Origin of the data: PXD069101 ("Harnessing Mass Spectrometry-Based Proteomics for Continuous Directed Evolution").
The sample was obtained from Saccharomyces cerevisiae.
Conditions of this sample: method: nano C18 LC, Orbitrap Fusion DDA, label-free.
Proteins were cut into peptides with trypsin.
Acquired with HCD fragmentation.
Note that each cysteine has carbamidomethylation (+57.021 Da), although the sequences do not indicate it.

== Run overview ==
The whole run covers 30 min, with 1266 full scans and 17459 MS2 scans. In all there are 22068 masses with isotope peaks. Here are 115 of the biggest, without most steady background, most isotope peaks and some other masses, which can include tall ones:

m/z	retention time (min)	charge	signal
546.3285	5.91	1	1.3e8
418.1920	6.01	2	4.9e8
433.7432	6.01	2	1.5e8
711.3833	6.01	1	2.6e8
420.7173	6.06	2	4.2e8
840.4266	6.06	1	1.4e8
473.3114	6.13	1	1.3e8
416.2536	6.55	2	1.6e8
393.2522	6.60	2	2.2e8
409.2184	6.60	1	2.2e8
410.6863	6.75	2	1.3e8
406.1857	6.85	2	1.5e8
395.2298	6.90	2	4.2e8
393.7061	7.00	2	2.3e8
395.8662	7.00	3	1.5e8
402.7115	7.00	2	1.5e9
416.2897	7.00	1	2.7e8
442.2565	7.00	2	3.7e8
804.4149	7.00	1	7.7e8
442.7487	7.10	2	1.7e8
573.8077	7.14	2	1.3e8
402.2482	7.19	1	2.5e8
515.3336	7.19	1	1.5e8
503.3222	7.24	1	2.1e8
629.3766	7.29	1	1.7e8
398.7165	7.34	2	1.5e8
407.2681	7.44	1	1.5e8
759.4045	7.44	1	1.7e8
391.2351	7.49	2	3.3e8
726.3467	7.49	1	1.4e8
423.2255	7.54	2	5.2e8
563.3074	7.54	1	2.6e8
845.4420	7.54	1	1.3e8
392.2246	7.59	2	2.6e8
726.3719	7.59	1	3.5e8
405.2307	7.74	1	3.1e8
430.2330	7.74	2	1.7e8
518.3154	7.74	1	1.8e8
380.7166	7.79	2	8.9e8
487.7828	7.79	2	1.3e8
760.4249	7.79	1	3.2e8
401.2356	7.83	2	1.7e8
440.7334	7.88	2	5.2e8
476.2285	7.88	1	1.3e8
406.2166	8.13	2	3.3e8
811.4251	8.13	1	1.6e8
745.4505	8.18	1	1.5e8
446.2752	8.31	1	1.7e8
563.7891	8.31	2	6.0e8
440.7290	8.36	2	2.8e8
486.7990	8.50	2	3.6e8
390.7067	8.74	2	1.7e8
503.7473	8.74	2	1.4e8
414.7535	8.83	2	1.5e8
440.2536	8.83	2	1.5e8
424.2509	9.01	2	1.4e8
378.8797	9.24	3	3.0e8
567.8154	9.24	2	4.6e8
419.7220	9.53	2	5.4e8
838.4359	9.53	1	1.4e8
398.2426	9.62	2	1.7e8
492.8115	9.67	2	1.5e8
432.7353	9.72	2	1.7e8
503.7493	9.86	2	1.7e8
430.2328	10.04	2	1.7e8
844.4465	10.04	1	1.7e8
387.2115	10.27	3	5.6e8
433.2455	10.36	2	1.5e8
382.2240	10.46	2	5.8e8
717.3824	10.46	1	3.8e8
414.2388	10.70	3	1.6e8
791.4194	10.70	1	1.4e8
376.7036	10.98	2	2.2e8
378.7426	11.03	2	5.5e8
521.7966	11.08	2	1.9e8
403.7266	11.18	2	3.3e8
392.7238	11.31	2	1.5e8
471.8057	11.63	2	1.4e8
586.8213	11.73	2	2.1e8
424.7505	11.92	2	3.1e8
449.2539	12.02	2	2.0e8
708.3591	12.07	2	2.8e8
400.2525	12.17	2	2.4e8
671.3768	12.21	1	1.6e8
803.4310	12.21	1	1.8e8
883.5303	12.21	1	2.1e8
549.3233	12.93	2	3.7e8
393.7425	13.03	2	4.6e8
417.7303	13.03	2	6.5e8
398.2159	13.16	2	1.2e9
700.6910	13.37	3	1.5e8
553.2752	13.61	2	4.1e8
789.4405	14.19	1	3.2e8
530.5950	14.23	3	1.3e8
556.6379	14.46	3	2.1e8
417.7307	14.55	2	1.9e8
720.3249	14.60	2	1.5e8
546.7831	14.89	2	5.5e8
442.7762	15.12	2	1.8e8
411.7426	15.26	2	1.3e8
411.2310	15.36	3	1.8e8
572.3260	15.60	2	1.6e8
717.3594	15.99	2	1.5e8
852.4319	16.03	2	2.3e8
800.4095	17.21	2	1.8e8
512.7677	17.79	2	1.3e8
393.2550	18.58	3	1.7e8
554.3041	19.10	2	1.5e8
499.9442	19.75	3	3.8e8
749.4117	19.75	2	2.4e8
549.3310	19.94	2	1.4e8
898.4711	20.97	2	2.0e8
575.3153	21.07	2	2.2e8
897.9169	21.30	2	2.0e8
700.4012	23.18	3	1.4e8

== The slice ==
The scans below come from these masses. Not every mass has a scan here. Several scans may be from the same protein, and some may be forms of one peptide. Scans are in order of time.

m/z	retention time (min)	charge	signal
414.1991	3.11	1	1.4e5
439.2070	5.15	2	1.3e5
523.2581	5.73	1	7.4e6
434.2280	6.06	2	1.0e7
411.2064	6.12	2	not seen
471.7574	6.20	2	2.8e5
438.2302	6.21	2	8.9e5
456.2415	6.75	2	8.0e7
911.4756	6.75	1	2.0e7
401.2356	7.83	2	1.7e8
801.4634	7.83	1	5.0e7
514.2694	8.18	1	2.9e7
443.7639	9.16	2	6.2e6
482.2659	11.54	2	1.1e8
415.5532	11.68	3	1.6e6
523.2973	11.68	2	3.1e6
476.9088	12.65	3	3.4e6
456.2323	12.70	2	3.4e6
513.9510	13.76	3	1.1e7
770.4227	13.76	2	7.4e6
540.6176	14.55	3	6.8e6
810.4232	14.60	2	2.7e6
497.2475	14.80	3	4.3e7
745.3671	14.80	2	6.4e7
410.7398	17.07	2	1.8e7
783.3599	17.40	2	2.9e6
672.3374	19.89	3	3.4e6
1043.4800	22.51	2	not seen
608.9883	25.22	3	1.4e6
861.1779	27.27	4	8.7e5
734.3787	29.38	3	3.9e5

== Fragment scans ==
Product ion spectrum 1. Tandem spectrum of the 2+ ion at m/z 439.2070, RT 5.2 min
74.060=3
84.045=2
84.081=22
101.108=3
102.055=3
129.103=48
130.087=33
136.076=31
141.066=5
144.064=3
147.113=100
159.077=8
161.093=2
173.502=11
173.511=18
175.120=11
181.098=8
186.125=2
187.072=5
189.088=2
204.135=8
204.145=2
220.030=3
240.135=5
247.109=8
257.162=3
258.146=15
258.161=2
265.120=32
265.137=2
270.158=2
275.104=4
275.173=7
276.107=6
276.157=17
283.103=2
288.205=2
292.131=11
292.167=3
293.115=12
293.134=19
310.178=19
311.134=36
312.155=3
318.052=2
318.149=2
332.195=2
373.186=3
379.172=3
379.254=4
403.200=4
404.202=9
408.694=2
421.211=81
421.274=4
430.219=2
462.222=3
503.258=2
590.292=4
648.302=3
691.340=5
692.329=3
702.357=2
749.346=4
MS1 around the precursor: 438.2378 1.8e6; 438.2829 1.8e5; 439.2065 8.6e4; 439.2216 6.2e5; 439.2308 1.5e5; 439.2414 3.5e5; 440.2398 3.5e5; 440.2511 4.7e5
Fragment annotation: 147.113 = y1, 275.173 = y2, 332.195 = y3, 503.258 = y5, 590.292 = y6, 691.340 = y7, 187.072 = b2, 129.103 = y1-H2O, 130.087 = y1-NH3, 257.162 = y2-H2O, 258.146 = y2-NH3, 159.077 = a2, 74.060 = immonium T, 84.045 = immonium E-H2O, 84.081 = immonium K-NH3, 101.108 = immonium K, 102.055 = immonium E
Proposed peptides:
* GETSGNGQK, 0.99
Protein: Histidine biosynthesis trifunctional protein (HIS4, P00815)

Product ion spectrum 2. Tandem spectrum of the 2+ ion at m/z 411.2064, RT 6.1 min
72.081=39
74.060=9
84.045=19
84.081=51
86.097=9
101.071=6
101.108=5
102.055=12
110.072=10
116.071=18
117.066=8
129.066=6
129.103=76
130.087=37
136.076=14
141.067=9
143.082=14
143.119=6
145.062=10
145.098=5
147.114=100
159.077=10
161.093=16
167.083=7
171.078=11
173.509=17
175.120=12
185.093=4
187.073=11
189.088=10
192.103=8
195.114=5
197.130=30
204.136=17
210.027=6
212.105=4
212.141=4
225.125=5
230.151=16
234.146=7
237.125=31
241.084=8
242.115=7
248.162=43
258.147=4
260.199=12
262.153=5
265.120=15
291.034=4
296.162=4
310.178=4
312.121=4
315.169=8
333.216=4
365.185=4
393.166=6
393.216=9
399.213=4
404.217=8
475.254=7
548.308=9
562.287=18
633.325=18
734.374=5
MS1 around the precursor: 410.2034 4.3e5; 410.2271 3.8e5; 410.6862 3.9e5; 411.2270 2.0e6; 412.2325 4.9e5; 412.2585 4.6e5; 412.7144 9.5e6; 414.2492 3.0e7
Fragment annotation: 147.114 = y1, 204.136 = y2, 404.217 = y4, 475.254 = y5, 562.287 = y6, 633.325 = y7, 734.374 = y8, 189.088 = b2, 129.103 = y1-H2O, 130.087 = y1-NH3, 315.169 = y3-H2O, 171.078 = b2-H2O, 242.115 = b3-H2O, 161.093 = a2, 74.060 = immonium T, 84.045 = immonium E-H2O, 84.081 = immonium K-NH3, 101.108 = immonium K, 102.055 = immonium E
Proposed peptides:
* STASAAEGK, 0.99
Protein: 6-phosphogluconolactonase-like protein 2 (SOL2, P37262)

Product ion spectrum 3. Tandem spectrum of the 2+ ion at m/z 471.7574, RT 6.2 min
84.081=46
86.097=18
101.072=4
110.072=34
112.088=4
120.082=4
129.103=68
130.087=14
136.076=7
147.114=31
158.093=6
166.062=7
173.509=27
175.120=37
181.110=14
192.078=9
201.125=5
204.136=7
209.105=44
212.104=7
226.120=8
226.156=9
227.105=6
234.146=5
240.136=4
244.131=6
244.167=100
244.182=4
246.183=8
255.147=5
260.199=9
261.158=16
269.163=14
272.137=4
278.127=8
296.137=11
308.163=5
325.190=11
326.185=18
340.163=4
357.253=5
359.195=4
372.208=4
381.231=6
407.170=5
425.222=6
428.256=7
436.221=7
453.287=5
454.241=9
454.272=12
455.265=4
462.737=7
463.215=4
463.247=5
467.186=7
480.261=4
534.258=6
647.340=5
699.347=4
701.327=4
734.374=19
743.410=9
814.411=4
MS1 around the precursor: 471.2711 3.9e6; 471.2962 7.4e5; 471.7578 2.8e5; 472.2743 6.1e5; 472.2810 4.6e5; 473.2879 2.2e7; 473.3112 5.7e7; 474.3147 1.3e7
Fragment annotation: 147.114 = y1, 244.167 = y2, 701.327 = y6, 814.411 = y7, 699.347 = b6, 129.103 = y1-H2O, 130.087 = y1-NH3, 226.156 = y2-H2O, 454.241 = y4-H2O, 463.247 = prec-NH3^2, 84.081 = immonium K-NH3, 86.097 = immonium L/I
Proposed peptides:
* KLNDNNPK, 0.98
Protein: Altered inheritance of mitochondria protein 9, mitochondrial (AIM9, P40053)

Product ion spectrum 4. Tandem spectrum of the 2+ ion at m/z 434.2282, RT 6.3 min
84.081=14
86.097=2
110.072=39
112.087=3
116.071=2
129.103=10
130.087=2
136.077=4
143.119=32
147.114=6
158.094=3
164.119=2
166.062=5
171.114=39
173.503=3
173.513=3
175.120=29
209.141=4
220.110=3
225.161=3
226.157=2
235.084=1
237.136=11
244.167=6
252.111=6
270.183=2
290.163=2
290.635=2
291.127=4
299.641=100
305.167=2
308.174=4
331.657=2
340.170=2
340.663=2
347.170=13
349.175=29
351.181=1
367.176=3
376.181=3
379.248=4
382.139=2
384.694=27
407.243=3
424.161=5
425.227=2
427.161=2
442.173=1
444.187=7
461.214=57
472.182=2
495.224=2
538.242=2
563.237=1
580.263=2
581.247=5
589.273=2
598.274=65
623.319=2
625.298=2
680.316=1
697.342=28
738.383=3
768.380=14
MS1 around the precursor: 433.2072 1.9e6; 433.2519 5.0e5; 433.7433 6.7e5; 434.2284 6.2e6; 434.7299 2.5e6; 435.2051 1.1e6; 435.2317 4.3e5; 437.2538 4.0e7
Fragment annotation: 175.120 = y1, 347.170 = y3, 461.214 = y4, 598.274 = y5, 299.641 = y5^2, 697.342 = y6, 349.175 = y6^2, 768.380 = y7, 384.694 = y7^2, 171.114 = b2, 270.183 = b3, 407.243 = b4, 158.094 = y1-NH3, 444.187 = y4-NH3, 580.263 = y5-H2O, 581.247 = y5-NH3, 290.635 = y5-H2O^2, 291.127 = y5-NH3^2, 680.316 = y6-NH3, 340.170 = y6-H2O^2, 340.663 = y6-NH3^2, 376.181 = y7-NH3^2, 143.119 = a2, 379.248 = a4, 425.227 = prec-H2O^2, 209.141 = int. VH-CO, 237.136 = int. VH, 252.111 = int. HN, 308.174 = int. AVH, 351.181 = int. VHN, 424.161 = int. HNGD, 110.072 = immonium H, 112.087 = immonium R-NH3
Proposed peptides:
* VAVHNGDR, 0.99
Protein: Large ribosomal subunit protein uL6B (RPL9B, P51401)

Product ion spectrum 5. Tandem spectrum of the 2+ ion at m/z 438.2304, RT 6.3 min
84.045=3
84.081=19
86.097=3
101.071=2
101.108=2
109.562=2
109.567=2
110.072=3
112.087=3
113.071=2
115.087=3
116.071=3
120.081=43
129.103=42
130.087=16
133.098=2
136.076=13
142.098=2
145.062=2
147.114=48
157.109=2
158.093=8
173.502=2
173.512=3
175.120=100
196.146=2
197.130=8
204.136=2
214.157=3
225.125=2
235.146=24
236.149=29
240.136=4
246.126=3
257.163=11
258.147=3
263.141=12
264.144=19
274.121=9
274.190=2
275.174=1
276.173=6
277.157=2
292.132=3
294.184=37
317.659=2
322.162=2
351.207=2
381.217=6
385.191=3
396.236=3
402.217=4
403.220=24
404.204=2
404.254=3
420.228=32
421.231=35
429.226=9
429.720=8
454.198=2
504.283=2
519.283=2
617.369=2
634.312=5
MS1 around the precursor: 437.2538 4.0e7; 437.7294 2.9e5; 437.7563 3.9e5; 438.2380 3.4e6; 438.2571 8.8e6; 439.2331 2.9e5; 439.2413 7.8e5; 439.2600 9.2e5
Fragment annotation: 147.114 = y1, 404.254 = y3, 519.283 = y4, 634.312 = y5, 317.659 = y5^2, 129.103 = y1-H2O, 130.087 = y1-NH3, 258.147 = y2-H2O, 225.125 = b2-NH3, 454.198 = b4-H2O, 101.071 = a1, 214.157 = a2, 429.226 = prec-H2O^2, 429.720 = prec-NH3^2, 84.045 = immonium E-H2O, 84.081 = immonium K-NH3, 86.097 = immonium L/I, 101.108 = immonium K
Proposed peptides:
* QLN[Deamidated]DKEK, 0.98
Protein: Homocysteine/cysteine synthase (MET17, P06106)

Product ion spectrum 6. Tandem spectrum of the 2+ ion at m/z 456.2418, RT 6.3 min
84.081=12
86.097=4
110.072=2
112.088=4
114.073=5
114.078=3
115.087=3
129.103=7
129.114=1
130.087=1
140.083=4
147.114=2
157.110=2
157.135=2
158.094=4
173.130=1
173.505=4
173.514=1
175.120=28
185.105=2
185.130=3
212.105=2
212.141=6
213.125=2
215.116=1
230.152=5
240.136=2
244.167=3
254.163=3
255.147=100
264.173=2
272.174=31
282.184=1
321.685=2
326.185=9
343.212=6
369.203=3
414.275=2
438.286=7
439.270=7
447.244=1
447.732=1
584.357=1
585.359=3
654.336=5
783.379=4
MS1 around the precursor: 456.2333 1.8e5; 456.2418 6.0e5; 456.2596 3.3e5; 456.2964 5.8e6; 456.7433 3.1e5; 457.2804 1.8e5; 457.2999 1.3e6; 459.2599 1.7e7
Fragment annotation: 175.120 = y1, 369.203 = y3, 654.336 = y6, 783.379 = y7, 157.110 = y1-H2O, 158.094 = y1-NH3, 240.136 = b2-H2O, 230.152 = a2, 447.732 = prec-NH3^2, 84.081 = immonium K-NH3, 86.097 = immonium L/I, 110.072 = immonium H, 112.088 = immonium R-NH3, 129.114 = immonium R
Proposed peptides:
* KEGLDGHR, 0.98
Protein: Histidine biosynthesis trifunctional protein (HIS4, P00815)

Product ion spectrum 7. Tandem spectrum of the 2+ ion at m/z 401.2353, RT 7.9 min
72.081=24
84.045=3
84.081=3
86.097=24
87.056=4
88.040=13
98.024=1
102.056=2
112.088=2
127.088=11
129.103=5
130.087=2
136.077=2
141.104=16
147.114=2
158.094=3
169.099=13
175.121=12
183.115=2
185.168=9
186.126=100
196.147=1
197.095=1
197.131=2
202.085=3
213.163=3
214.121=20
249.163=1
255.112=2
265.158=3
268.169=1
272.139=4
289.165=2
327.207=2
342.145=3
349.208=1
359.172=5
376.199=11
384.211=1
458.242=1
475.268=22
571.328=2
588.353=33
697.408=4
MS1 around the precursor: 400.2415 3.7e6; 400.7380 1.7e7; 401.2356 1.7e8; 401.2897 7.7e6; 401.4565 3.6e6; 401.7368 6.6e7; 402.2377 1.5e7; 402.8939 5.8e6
Fragment annotation: 175.121 = y1, 289.165 = y2, 376.199 = y3, 475.268 = y4, 588.353 = y5, 214.121 = b2, 327.207 = b3, 158.094 = y1-NH3, 272.139 = y2-NH3, 359.172 = y3-NH3, 458.242 = y4-NH3, 571.328 = y5-NH3, 197.095 = b2-NH3, 87.056 = a1, 186.126 = a2, 185.168 = int. VI-CO, 202.085 = int. SN, 213.163 = int. VI, 72.081 = immonium V, 86.097 = immonium L/I, 112.088 = immonium R-NH3
Proposed peptides:
* NVIVSNR, 0.99
Protein: Large ribosomal subunit protein uL10 (RPP0, P05317)

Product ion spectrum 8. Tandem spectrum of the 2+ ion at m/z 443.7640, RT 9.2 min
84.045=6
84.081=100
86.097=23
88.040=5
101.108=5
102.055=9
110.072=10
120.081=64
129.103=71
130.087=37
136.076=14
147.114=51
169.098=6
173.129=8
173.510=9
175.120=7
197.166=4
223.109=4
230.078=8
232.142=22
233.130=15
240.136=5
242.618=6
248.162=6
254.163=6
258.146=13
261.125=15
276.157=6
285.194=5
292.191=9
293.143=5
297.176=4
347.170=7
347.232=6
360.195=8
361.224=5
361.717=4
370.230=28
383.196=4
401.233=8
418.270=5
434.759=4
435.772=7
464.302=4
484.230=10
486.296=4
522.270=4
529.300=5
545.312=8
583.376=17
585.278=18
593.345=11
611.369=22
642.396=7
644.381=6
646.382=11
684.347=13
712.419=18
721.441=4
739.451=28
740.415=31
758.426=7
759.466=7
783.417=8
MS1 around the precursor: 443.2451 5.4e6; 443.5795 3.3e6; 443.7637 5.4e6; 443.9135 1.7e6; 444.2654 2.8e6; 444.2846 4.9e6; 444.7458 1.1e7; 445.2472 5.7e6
Fragment annotation: 147.114 = y1, 276.157 = y2, 486.296 = y4, 642.396 = y5, 739.451 = y6, 370.230 = y6^2, 401.233 = b3, 611.369 = b5, 740.415 = b6, 129.103 = y1-H2O, 130.087 = y1-NH3, 258.146 = y2-H2O, 721.441 = y6-H2O, 361.224 = y6-H2O^2, 361.717 = y6-NH3^2, 583.376 = a5, 712.419 = a6, 434.759 = prec-H2O^2, 464.302 = int. PRPI, 593.345 = int. PRPIE, 84.045 = immonium E-H2O, 84.081 = immonium K-NH3, 86.097 = immonium L/I, 101.108 = immonium K, 102.055 = immonium E, 120.081 = immonium F
Proposed peptides:
* FPRPIEK, 0.99
Protein: Histidine biosynthesis trifunctional protein (HIS4, P00815)

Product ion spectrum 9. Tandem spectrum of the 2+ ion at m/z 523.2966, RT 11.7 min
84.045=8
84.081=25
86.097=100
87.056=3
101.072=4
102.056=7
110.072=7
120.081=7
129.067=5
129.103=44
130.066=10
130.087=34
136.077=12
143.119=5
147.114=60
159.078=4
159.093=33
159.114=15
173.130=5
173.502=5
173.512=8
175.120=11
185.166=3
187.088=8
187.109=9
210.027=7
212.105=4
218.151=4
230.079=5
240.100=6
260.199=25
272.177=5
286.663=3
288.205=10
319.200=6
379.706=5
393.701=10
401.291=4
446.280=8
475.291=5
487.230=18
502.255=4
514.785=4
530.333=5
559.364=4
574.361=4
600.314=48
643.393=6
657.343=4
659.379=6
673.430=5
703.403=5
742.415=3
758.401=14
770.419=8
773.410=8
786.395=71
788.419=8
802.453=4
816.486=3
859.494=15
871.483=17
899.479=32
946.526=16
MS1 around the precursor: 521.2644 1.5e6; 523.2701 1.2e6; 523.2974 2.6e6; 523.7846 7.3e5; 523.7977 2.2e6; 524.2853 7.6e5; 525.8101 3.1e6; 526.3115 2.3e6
Fragment annotation: 147.114 = y1, 260.199 = y2, 446.280 = y3, 559.364 = y4, 802.453 = y6, 487.230 = b4, 600.314 = b5, 786.395 = b6, 393.701 = b6^2, 899.479 = b7, 129.103 = y1-H2O, 130.087 = y1-NH3, 758.401 = a6, 871.483 = a7, 514.785 = prec-NH3^2, 84.045 = immonium E-H2O, 84.081 = immonium K-NH3, 86.097 = immonium L/I, 87.056 = immonium N, 102.056 = immonium E, 159.093 = immonium W
Proposed peptides:
* SRNEIWIK, 0.99
Protein: Histidine biosynthesis trifunctional protein (HIS4, P00815)

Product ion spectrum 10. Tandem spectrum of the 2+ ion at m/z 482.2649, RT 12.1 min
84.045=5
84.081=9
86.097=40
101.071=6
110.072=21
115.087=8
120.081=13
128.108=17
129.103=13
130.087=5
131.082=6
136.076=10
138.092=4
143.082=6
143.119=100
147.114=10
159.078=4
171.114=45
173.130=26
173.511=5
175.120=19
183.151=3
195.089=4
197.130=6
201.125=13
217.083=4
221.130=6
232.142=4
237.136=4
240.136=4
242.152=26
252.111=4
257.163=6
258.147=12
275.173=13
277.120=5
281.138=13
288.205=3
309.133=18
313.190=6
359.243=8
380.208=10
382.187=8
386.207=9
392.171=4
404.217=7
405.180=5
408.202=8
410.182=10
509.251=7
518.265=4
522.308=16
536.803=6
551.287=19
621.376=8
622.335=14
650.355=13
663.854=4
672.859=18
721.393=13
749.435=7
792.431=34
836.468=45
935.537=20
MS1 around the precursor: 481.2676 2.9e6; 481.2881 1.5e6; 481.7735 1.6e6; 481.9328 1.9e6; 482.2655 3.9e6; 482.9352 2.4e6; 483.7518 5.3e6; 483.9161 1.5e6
Fragment annotation: -
Proposed peptides: no reliable match

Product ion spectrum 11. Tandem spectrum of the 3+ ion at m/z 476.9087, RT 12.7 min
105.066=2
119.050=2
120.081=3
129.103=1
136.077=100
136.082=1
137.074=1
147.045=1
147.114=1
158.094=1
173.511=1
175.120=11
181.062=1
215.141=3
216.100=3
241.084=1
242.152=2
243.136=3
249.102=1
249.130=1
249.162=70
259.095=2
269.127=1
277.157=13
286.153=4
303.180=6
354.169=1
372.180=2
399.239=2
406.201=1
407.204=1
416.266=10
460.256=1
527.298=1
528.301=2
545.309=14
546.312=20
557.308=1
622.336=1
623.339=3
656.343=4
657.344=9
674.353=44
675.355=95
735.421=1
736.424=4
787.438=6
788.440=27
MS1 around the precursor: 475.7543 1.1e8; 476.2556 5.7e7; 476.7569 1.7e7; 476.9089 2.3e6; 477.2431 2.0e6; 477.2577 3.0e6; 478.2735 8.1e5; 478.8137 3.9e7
Fragment annotation: 175.120 = y1, 158.094 = y1-NH3, 120.081 = immonium F, 136.077 = immonium Y
Proposed peptides:
* FEQLGIHYEHR, 0.60
Protein: Isocitrate dehydrogenase [NADP], mitochondrial (IDP1, P21954), if the peptide is right

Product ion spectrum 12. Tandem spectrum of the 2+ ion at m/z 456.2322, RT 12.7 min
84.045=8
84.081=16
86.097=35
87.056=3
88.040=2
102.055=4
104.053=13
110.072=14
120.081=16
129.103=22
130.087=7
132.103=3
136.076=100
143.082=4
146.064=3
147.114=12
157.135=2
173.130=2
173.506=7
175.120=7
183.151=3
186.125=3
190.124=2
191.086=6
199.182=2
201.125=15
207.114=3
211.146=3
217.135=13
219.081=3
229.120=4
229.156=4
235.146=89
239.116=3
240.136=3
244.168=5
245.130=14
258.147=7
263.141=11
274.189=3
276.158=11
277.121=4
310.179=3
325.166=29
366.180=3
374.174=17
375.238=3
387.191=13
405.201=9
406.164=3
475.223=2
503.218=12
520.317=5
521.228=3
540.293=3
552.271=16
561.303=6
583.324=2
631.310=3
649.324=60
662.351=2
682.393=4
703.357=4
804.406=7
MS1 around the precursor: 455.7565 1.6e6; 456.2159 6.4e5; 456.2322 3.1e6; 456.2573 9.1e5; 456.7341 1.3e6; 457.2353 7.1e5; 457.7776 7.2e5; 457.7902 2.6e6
Fragment annotation: 147.114 = y1, 276.158 = y2, 405.201 = y3, 552.271 = y4, 649.324 = y5, 325.166 = y5^2, 263.141 = b2, 129.103 = y1-H2O, 130.087 = y1-NH3, 258.147 = y2-H2O, 387.191 = y3-H2O, 631.310 = y5-H2O, 245.130 = b2-H2O, 235.146 = a2, 277.121 = int. FE, 374.174 = int. PFE, 406.164 = int. FEE, 503.218 = int. PFEE, 84.045 = immonium E-H2O, 84.081 = immonium K-NH3, 102.055 = immonium E, 120.081 = immonium F, 136.076 = immonium Y
Proposed peptides:
* YVPFEEK, 0.99
Protein: NADPH-dependent aldose reductase GRE3 (GRE3, P38715)

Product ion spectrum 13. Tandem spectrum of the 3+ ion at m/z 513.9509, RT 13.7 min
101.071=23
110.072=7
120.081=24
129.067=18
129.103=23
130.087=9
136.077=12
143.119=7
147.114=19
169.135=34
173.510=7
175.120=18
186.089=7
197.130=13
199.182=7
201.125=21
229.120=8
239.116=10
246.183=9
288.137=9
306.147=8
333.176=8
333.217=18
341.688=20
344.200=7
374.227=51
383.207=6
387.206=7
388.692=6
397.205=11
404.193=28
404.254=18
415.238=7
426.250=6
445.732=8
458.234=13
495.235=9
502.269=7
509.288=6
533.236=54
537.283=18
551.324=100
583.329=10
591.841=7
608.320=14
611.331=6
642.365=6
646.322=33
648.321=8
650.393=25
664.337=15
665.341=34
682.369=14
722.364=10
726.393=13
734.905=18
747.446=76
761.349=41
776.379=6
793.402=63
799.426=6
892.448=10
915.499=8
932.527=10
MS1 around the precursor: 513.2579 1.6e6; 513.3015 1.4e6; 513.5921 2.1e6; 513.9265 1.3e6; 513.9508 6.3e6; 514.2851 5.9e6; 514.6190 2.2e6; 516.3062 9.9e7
Fragment annotation: 147.114 = y1, 246.183 = y2, 333.217 = y3, 404.254 = y4, 551.324 = y5, 650.393 = y6, 747.446 = y7, 374.227 = y7^2, 932.527 = y9, 591.841 = y11^2, 642.365 = y12^2, 734.905 = y14^2, 129.067 = b2, 495.235 = b5, 608.320 = b6, 665.341 = b7, 333.176 = b7^2, 793.402 = b8, 397.205 = b8^2, 445.732 = b9^2, 129.103 = y1-H2O, 130.087 = y1-NH3, 915.499 = y9-NH3, 583.329 = y11-NH3^2, 726.393 = y14-NH3^2, 239.116 = b3-H2O, 648.321 = b7-NH3, 776.379 = b8-NH3, 388.692 = b8-NH3^2, 101.071 = a2, 169.135 = int. PV-CO, 186.089 = int. GQ, 197.130 = int. PV, 288.137 = int. FAS-H2O, 306.147 = int. FAS, 344.200 = int. PVF, 415.238 = int. PVFA, 502.269 = int. PVFAS, 110.072 = immonium H, 120.081 = immonium F
Proposed peptides:
* AGQTHLGQPVFASVK, 0.99
Protein: Succinate--CoA ligase [ADP-forming] subunit alpha, mitochondrial (LSC1, P53598)

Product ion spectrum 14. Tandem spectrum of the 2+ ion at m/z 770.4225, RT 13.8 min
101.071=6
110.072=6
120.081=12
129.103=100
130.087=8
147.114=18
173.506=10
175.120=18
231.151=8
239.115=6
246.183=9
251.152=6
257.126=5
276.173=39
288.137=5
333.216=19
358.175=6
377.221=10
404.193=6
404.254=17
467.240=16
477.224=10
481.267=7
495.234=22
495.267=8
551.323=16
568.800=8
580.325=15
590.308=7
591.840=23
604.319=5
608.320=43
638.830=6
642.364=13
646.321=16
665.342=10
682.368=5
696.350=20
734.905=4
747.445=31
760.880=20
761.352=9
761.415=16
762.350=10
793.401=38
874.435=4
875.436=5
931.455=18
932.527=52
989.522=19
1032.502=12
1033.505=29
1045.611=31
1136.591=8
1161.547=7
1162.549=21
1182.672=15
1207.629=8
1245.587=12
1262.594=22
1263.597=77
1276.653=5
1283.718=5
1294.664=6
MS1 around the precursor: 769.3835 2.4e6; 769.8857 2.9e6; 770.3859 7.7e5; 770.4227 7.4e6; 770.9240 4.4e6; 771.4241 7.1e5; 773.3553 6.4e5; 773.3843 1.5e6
Same neutral mass as scan 13, at another charge and at about the same time. The peaks in common include scan 13's y3, y4, y5, y7, y9, y11^2, y12^2 and y14^2.
Fragment annotation: 147.114 = y1, 246.183 = y2, 333.216 = y3, 404.254 = y4, 551.323 = y5, 747.445 = y7, 932.527 = y9, 1045.611 = y10, 1182.672 = y11, 591.840 = y11^2, 1283.718 = y12, 642.364 = y12^2, 734.905 = y14^2, 257.126 = b3, 358.175 = b4, 495.234 = b5, 608.320 = b6, 665.342 = b7, 793.401 = b8, 989.522 = b10, 495.267 = b10^2, 1136.591 = b11, 568.800 = b11^2, 1207.629 = b12, 604.319 = b12^2, 1294.664 = b13, 129.103 = y1-H2O, 130.087 = y1-NH3, 239.115 = b3-H2O, 477.224 = b5-H2O, 590.308 = b6-H2O, 1276.653 = b13-H2O, 638.830 = b13-H2O^2, 101.071 = a2, 467.240 = a5, 580.325 = a6, 761.415 = prec-H2O^2, 251.152 = int. HL, 110.072 = immonium H, 120.081 = immonium F
Proposed peptides:
* AGQTHLGQPVFASVK, 0.99
Protein: Succinate--CoA ligase [ADP-forming] subunit alpha, mitochondrial (LSC1, P53598)

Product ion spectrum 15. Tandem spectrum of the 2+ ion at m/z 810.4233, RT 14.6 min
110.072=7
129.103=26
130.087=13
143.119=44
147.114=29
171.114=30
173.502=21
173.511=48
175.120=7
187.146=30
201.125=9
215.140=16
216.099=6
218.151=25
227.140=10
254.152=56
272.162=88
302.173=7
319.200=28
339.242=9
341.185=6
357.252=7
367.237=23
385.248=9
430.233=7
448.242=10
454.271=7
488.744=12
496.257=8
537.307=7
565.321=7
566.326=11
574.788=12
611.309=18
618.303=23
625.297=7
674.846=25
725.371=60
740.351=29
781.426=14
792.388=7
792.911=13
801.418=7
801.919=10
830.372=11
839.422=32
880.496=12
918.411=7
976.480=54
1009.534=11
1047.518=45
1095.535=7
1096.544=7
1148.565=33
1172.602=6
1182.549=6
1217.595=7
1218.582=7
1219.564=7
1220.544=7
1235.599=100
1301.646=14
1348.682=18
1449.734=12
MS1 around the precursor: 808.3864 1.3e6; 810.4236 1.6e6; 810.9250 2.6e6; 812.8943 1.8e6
Fragment annotation: 147.114 = y1, 218.151 = y2, 319.200 = y3, 448.242 = y4, 611.309 = y5, 740.351 = y6, 839.422 = y7, 976.480 = y8, 488.744 = y8^2, 1047.518 = y9, 1148.565 = y10, 574.788 = y10^2, 1235.599 = y11, 618.303 = y11^2, 1348.682 = y12, 674.846 = y12^2, 1449.734 = y13, 725.371 = y13^2, 171.114 = b2, 272.162 = b3, 385.248 = b4, 781.426 = b8, 880.496 = b9, 1009.534 = b10, 1172.602 = b11, 1301.646 = b12, 129.103 = y1-H2O, 130.087 = y1-NH3, 201.125 = y2-NH3, 302.173 = y3-NH3, 430.233 = y4-H2O, 1217.595 = y11-H2O, 1218.582 = y11-NH3, 254.152 = b3-H2O, 367.237 = b4-H2O, 454.271 = b5-H2O, 143.119 = a2, 357.252 = a4, 801.418 = prec-H2O^2, 187.146 = int. IT-CO, 215.140 = int. IT, 110.072 = immonium H, 801.919 = prec-H2O^2+i
Proposed peptides:
* GITISTAHVEYETAK, 0.99
Protein: Elongation factor Tu, mitochondrial (TUF1, P02992)

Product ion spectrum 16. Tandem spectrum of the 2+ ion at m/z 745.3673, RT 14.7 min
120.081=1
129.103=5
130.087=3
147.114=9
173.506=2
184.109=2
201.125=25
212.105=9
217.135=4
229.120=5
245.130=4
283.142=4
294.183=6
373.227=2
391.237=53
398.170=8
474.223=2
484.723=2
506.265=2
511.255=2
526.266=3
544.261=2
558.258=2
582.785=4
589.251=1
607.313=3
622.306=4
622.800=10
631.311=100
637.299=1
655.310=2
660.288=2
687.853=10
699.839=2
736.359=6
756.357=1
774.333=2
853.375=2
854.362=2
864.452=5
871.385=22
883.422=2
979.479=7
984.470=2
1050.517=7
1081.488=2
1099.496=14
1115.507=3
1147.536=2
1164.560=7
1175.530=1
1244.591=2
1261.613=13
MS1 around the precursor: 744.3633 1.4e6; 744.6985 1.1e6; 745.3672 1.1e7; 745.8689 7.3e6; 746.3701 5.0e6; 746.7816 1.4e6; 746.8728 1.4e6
Fragment annotation: 147.114 = y1, 294.183 = y2, 391.237 = y3, 506.265 = y4, 607.313 = y5, 736.359 = y6, 864.452 = y7, 979.479 = y8, 1050.517 = y9, 1164.560 = y10, 582.785 = y10^2, 1261.613 = y11, 631.311 = y11^2, 687.853 = y12^2, 229.120 = b2, 511.255 = b5, 883.422 = b8, 984.470 = b9, 1099.496 = b10, 129.103 = y1-H2O, 130.087 = y1-NH3, 373.227 = y3-H2O, 1147.536 = y10-NH3, 1244.591 = y11-NH3, 622.306 = y11-H2O^2, 622.800 = y11-NH3^2, 1081.488 = b10-H2O, 201.125 = a2, 184.109 = int. PN-CO, 212.105 = int. PN, 217.135 = int. PF-CO, 245.130 = int. PF, 283.142 = int. PNA, 398.170 = int. PNAD, 474.223 = int. DKET, 526.266 = int. PNADK, 655.310 = int. PNADKE, 120.081 = immonium F
Proposed peptides:
* DLPNADKETDPFK, 0.99
Protein: Homocysteine/cysteine synthase (MET17, P06106)

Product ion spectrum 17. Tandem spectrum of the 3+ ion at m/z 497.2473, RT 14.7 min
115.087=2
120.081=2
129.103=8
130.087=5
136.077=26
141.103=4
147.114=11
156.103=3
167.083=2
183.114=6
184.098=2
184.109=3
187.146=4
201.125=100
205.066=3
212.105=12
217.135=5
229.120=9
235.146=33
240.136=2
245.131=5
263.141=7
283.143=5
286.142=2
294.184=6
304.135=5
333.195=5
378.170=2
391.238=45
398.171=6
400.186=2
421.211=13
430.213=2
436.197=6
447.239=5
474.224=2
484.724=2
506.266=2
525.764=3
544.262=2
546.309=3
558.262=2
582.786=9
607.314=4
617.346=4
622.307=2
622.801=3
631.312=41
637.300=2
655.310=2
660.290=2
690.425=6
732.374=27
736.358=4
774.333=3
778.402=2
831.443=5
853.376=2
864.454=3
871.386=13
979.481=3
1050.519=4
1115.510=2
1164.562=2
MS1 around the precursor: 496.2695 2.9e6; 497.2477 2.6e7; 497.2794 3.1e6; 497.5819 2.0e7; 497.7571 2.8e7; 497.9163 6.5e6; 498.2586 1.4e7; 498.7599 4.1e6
The same neutral mass as scan 16, in a different charge state and at about the same time. Recurring here: that scan's y5, y6, y7, y8, y9, y10, y10^2 and y11^2.
Fragment annotation: 147.114 = y1, 294.184 = y2, 391.238 = y3, 506.266 = y4, 607.314 = y5, 736.358 = y6, 864.454 = y7, 979.481 = y8, 1050.519 = y9, 525.764 = y9^2, 1164.562 = y10, 582.786 = y10^2, 631.312 = y11^2, 421.211 = y11^3, 229.120 = b2, 129.103 = y1-H2O, 130.087 = y1-NH3, 622.307 = y11-H2O^2, 622.801 = y11-NH3^2, 201.125 = a2, 184.109 = int. PN-CO, 212.105 = int. PN, 217.135 = int. PF-CO, 245.131 = int. PF, 283.143 = int. PNA, 398.171 = int. PNAD, 474.224 = int. DKET, 655.310 = int. PNADKE, 120.081 = immonium F
Proposed peptides:
* DLPNADKETDPFK, 0.99
Protein: Homocysteine/cysteine synthase (MET17, P06106)

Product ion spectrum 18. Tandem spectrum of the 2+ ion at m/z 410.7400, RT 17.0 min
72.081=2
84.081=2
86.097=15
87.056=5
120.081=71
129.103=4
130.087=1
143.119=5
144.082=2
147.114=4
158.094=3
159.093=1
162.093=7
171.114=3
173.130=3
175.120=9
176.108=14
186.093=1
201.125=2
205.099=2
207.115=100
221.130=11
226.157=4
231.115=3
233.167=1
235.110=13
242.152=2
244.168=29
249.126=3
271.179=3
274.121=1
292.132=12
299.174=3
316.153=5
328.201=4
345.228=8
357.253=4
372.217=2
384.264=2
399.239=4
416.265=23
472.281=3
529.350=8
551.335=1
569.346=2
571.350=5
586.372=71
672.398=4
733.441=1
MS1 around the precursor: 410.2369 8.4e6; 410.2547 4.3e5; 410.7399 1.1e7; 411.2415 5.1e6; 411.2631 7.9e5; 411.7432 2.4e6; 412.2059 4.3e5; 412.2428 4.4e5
Fragment annotation: 175.120 = y1, 345.228 = y3, 416.265 = y4, 529.350 = y5, 586.372 = y6, 733.441 = y7, 235.110 = b2, 292.132 = b3, 158.094 = y1-NH3, 271.179 = y2-NH3, 328.201 = y3-NH3, 399.239 = y4-NH3, 569.346 = y6-NH3, 274.121 = b3-H2O, 207.115 = a2, 143.119 = int. GL-CO, 171.114 = int. GL, 205.099 = int. FG, 242.152 = int. GLA, 299.174 = int. GLAG, 86.097 = immonium L/I, 120.081 = immonium F
Proposed peptides:
* SFGLAGIR, 0.99
Protein: Histidinol-phosphate aminotransferase (HIS5, P07172)

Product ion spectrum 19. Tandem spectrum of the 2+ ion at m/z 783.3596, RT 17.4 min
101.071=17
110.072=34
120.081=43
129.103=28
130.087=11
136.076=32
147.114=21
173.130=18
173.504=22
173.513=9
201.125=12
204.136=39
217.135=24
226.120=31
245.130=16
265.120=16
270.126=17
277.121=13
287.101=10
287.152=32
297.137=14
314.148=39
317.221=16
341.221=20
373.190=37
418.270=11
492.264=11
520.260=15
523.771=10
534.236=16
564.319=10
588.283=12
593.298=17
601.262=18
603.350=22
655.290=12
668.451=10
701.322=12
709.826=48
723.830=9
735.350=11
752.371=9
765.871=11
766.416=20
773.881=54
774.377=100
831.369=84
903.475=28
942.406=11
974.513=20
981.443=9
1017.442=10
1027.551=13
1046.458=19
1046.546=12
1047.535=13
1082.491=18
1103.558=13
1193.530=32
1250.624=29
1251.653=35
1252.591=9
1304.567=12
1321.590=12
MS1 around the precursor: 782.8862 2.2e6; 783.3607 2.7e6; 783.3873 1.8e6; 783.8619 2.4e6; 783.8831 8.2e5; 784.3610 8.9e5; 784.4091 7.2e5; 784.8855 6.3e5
Fragment annotation: 314.148 = y3, 534.236 = y5, 831.369 = y8, 1046.458 = y10, 1193.530 = y11, 1321.590 = y12, 709.826 = y13^2, 245.130 = b2, 373.190 = b3, 520.260 = b4, 735.350 = b6, 723.830 = b13^2, 942.406 = y9-NH3, 1304.567 = y12-NH3, 217.135 = a2, 492.264 = a4, 588.283 = int. PQFSQ, 655.290 = int. PAEGYH, 101.071 = immonium Q, 110.072 = immonium H, 120.081 = immonium F, 136.076 = immonium Y
Proposed peptides:
* FPQFSQPAEGYHGT, 0.99
Protein: Homocysteine/cysteine synthase (MET17, P06106)

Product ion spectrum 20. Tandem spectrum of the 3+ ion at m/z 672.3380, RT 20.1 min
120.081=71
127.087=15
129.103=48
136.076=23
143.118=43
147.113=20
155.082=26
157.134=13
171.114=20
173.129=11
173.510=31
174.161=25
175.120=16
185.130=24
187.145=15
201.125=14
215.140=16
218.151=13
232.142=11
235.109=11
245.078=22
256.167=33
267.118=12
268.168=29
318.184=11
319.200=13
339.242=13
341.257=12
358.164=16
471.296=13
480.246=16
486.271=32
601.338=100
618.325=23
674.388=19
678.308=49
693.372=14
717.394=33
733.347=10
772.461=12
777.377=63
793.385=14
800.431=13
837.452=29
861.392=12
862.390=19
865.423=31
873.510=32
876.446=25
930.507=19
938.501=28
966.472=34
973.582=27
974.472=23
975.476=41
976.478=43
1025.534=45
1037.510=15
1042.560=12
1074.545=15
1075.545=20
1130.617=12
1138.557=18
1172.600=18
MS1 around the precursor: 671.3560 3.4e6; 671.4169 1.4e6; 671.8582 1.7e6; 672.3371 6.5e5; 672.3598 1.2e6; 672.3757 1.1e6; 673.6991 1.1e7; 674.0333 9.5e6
Fragment annotation: -
Proposed peptides: no reliable match

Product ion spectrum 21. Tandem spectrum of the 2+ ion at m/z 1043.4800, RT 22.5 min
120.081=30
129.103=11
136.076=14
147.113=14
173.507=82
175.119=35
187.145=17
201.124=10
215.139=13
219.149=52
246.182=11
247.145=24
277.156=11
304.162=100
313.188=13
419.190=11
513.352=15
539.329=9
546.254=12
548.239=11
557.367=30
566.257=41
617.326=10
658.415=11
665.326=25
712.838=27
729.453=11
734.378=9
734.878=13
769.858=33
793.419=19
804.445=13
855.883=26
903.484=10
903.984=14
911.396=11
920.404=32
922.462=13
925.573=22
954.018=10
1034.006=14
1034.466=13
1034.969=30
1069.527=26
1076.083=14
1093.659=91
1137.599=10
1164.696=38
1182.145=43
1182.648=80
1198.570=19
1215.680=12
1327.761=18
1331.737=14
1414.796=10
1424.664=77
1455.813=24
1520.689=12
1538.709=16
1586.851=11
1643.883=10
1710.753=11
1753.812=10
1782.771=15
Fragment annotation: 175.119 = y1, 304.162 = y2, 419.190 = y3, 566.257 = y4, 665.326 = y5, 793.419 = y6, 922.462 = y7, 1069.527 = y8, 1198.570 = y9, 1424.664 = y11, 712.838 = y11^2, 1538.709 = y12, 769.858 = y12^2, 1710.753 = y14, 855.883 = y14^2, 920.404 = y15^2, 247.145 = b2, 548.239 = b5, 1520.689 = b13, 1782.771 = b15, 911.396 = y15-H2O^2, 219.149 = a2, 1034.466 = prec-H2O^2, 1034.969 = prec-NH3^2, 120.081 = immonium F
Proposed peptides:
* FVEGDNPEEFEKVFDER, 0.99
Protein: Homocysteine/cysteine synthase (MET17, P06106)

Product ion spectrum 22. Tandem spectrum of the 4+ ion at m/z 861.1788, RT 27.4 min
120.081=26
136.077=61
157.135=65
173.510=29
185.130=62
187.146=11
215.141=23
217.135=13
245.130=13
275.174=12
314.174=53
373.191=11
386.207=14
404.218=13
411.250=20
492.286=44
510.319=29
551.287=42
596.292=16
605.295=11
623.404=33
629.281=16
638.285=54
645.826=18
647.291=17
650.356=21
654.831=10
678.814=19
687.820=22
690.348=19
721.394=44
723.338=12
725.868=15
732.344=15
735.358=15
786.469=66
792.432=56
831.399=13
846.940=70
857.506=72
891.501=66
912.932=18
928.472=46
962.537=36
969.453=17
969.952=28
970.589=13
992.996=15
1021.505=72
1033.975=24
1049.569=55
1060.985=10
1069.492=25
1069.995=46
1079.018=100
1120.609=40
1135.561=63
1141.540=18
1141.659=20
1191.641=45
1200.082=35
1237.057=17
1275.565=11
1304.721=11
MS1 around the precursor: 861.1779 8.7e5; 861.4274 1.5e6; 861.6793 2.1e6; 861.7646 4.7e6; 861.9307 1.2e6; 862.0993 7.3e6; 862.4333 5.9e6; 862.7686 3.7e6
Against scan 19, the neutral mass is about 1875.98 Da heavier. Recurring here: that scan's b2, b3 and b6.
Fragment annotation: 411.250 = y3, 510.319 = y4, 623.404 = y5, 786.469 = y6, 857.506 = y7, 970.589 = y8, 1141.659 = y10, 1304.721 = y11, 245.130 = b2, 373.191 = b3, 735.358 = b6, 969.453 = b17^2, 1033.975 = b18^2, 1069.492 = b19^2, 1060.985 = b19-NH3^2, 217.135 = a2, 120.081 = immonium F, 136.077 = immonium Y, 969.952 = b17^2+i, 1069.995 = b19^2+i
Proposed peptides:
* FPQFSQPAEGYHGTIYNEAYGNLAYIVHVR, 0.90
Protein: Homocysteine/cysteine synthase (MET17, P06106)

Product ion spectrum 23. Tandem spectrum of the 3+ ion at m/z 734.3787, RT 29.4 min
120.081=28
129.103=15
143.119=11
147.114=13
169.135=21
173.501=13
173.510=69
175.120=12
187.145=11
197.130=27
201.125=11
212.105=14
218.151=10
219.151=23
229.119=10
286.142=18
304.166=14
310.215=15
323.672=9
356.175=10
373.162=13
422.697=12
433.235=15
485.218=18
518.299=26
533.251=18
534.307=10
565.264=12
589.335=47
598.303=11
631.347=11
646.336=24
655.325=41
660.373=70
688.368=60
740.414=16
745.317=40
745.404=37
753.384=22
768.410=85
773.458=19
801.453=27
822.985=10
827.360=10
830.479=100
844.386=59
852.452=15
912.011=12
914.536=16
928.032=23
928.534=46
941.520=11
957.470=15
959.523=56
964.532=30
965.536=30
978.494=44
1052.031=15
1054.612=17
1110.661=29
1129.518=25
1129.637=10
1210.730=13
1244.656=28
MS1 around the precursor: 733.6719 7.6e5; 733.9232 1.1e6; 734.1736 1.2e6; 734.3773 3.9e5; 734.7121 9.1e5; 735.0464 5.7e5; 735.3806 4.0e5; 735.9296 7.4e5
Fragment annotation: 175.120 = y1, 304.166 = y2, 518.299 = y4, 589.335 = y5, 660.373 = y6, 773.458 = y7, 830.479 = y8, 959.523 = y9, 1129.637 = y11, 1244.656 = y12, 745.317 = b8, 373.162 = b8^2, 844.386 = b9, 422.697 = b9^2, 957.470 = b10, 1129.518 = b12, 565.264 = b12^2, 941.520 = y9-H2O, 827.360 = b9-NH3, 286.142 = int. IDG
Proposed peptides:
* SGDKGDANVIDGLEGLAATIER, 0.99
Protein: Indoleamine 2,3-dioxygenase (BNA2, P47125)
Probably co-isolated: AFHELGIPVIPNPSHIVPVLIGNADLAK (4+), giving 147.114 = y1, 218.151 = y2, 356.175 = b3, 485.218 = b4, 598.303 = b5, 631.347 = y6, 655.325 = b6, 688.368 = y7, 768.410 = b7, 801.453 = y8, 914.536 = y9, 964.532 = b9, 1110.661 = y11

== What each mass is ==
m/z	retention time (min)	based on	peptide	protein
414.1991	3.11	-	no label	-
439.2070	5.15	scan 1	GETSGNGQK	HIS4
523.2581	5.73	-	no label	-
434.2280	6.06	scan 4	VAVHNGDR	RPL9B
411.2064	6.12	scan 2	STASAAEGK	SOL2
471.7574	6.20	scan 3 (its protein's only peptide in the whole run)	KLNDNNPK	AIM9 (rests on one peptide)
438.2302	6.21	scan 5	QLN[Deamidated]DKEK	MET17
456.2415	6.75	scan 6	KEGLDGHR	HIS4
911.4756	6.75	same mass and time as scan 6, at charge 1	KEGLDGHR	HIS4
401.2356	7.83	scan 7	NVIVSNR	RPP0
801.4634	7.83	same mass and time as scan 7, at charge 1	NVIVSNR	RPP0
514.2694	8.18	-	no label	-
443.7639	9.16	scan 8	FPRPIEK	HIS4
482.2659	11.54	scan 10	no label	-
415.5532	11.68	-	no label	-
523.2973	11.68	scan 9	SRNEIWIK	HIS4
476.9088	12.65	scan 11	FEQLGIHYEHR (uncertain)	IDP1, if the peptide is right
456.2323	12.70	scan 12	YVPFEEK	GRE3
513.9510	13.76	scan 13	AGQTHLGQPVFASVK	LSC1
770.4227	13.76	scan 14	AGQTHLGQPVFASVK	LSC1
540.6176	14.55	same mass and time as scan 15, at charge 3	GITISTAHVEYETAK	TUF1
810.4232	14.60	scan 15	GITISTAHVEYETAK	TUF1
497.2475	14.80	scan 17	DLPNADKETDPFK	MET17
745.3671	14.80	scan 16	DLPNADKETDPFK	MET17
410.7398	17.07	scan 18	SFGLAGIR	HIS5
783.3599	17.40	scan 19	FPQFSQPAEGYHGT	MET17
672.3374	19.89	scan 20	no label	-
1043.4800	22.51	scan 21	FVEGDNPEEFEKVFDER	MET17
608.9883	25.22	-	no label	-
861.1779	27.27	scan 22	FPQFSQPAEGYHGTIYNEAYGNLAYIVHVR	MET17
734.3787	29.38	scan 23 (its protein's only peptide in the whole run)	SGDKGDANVIDGLEGLAATIER	BNA2 (rests on one peptide)

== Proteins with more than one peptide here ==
- Scans 1, 6, 8 and 9: 4 peptides of Histidine biosynthesis trifunctional protein (HIS4, P00815). These scans cover residues 189-205, 473-479 and 774-781 of its 799 residues.
- Scans 5, 16, 17, 19, 21 and 22: 5 peptides of Homocysteine/cysteine synthase (MET17, P06106). These scans cover residues 131-147, 237-266, 351-363 and 399-405 of its 444 residues.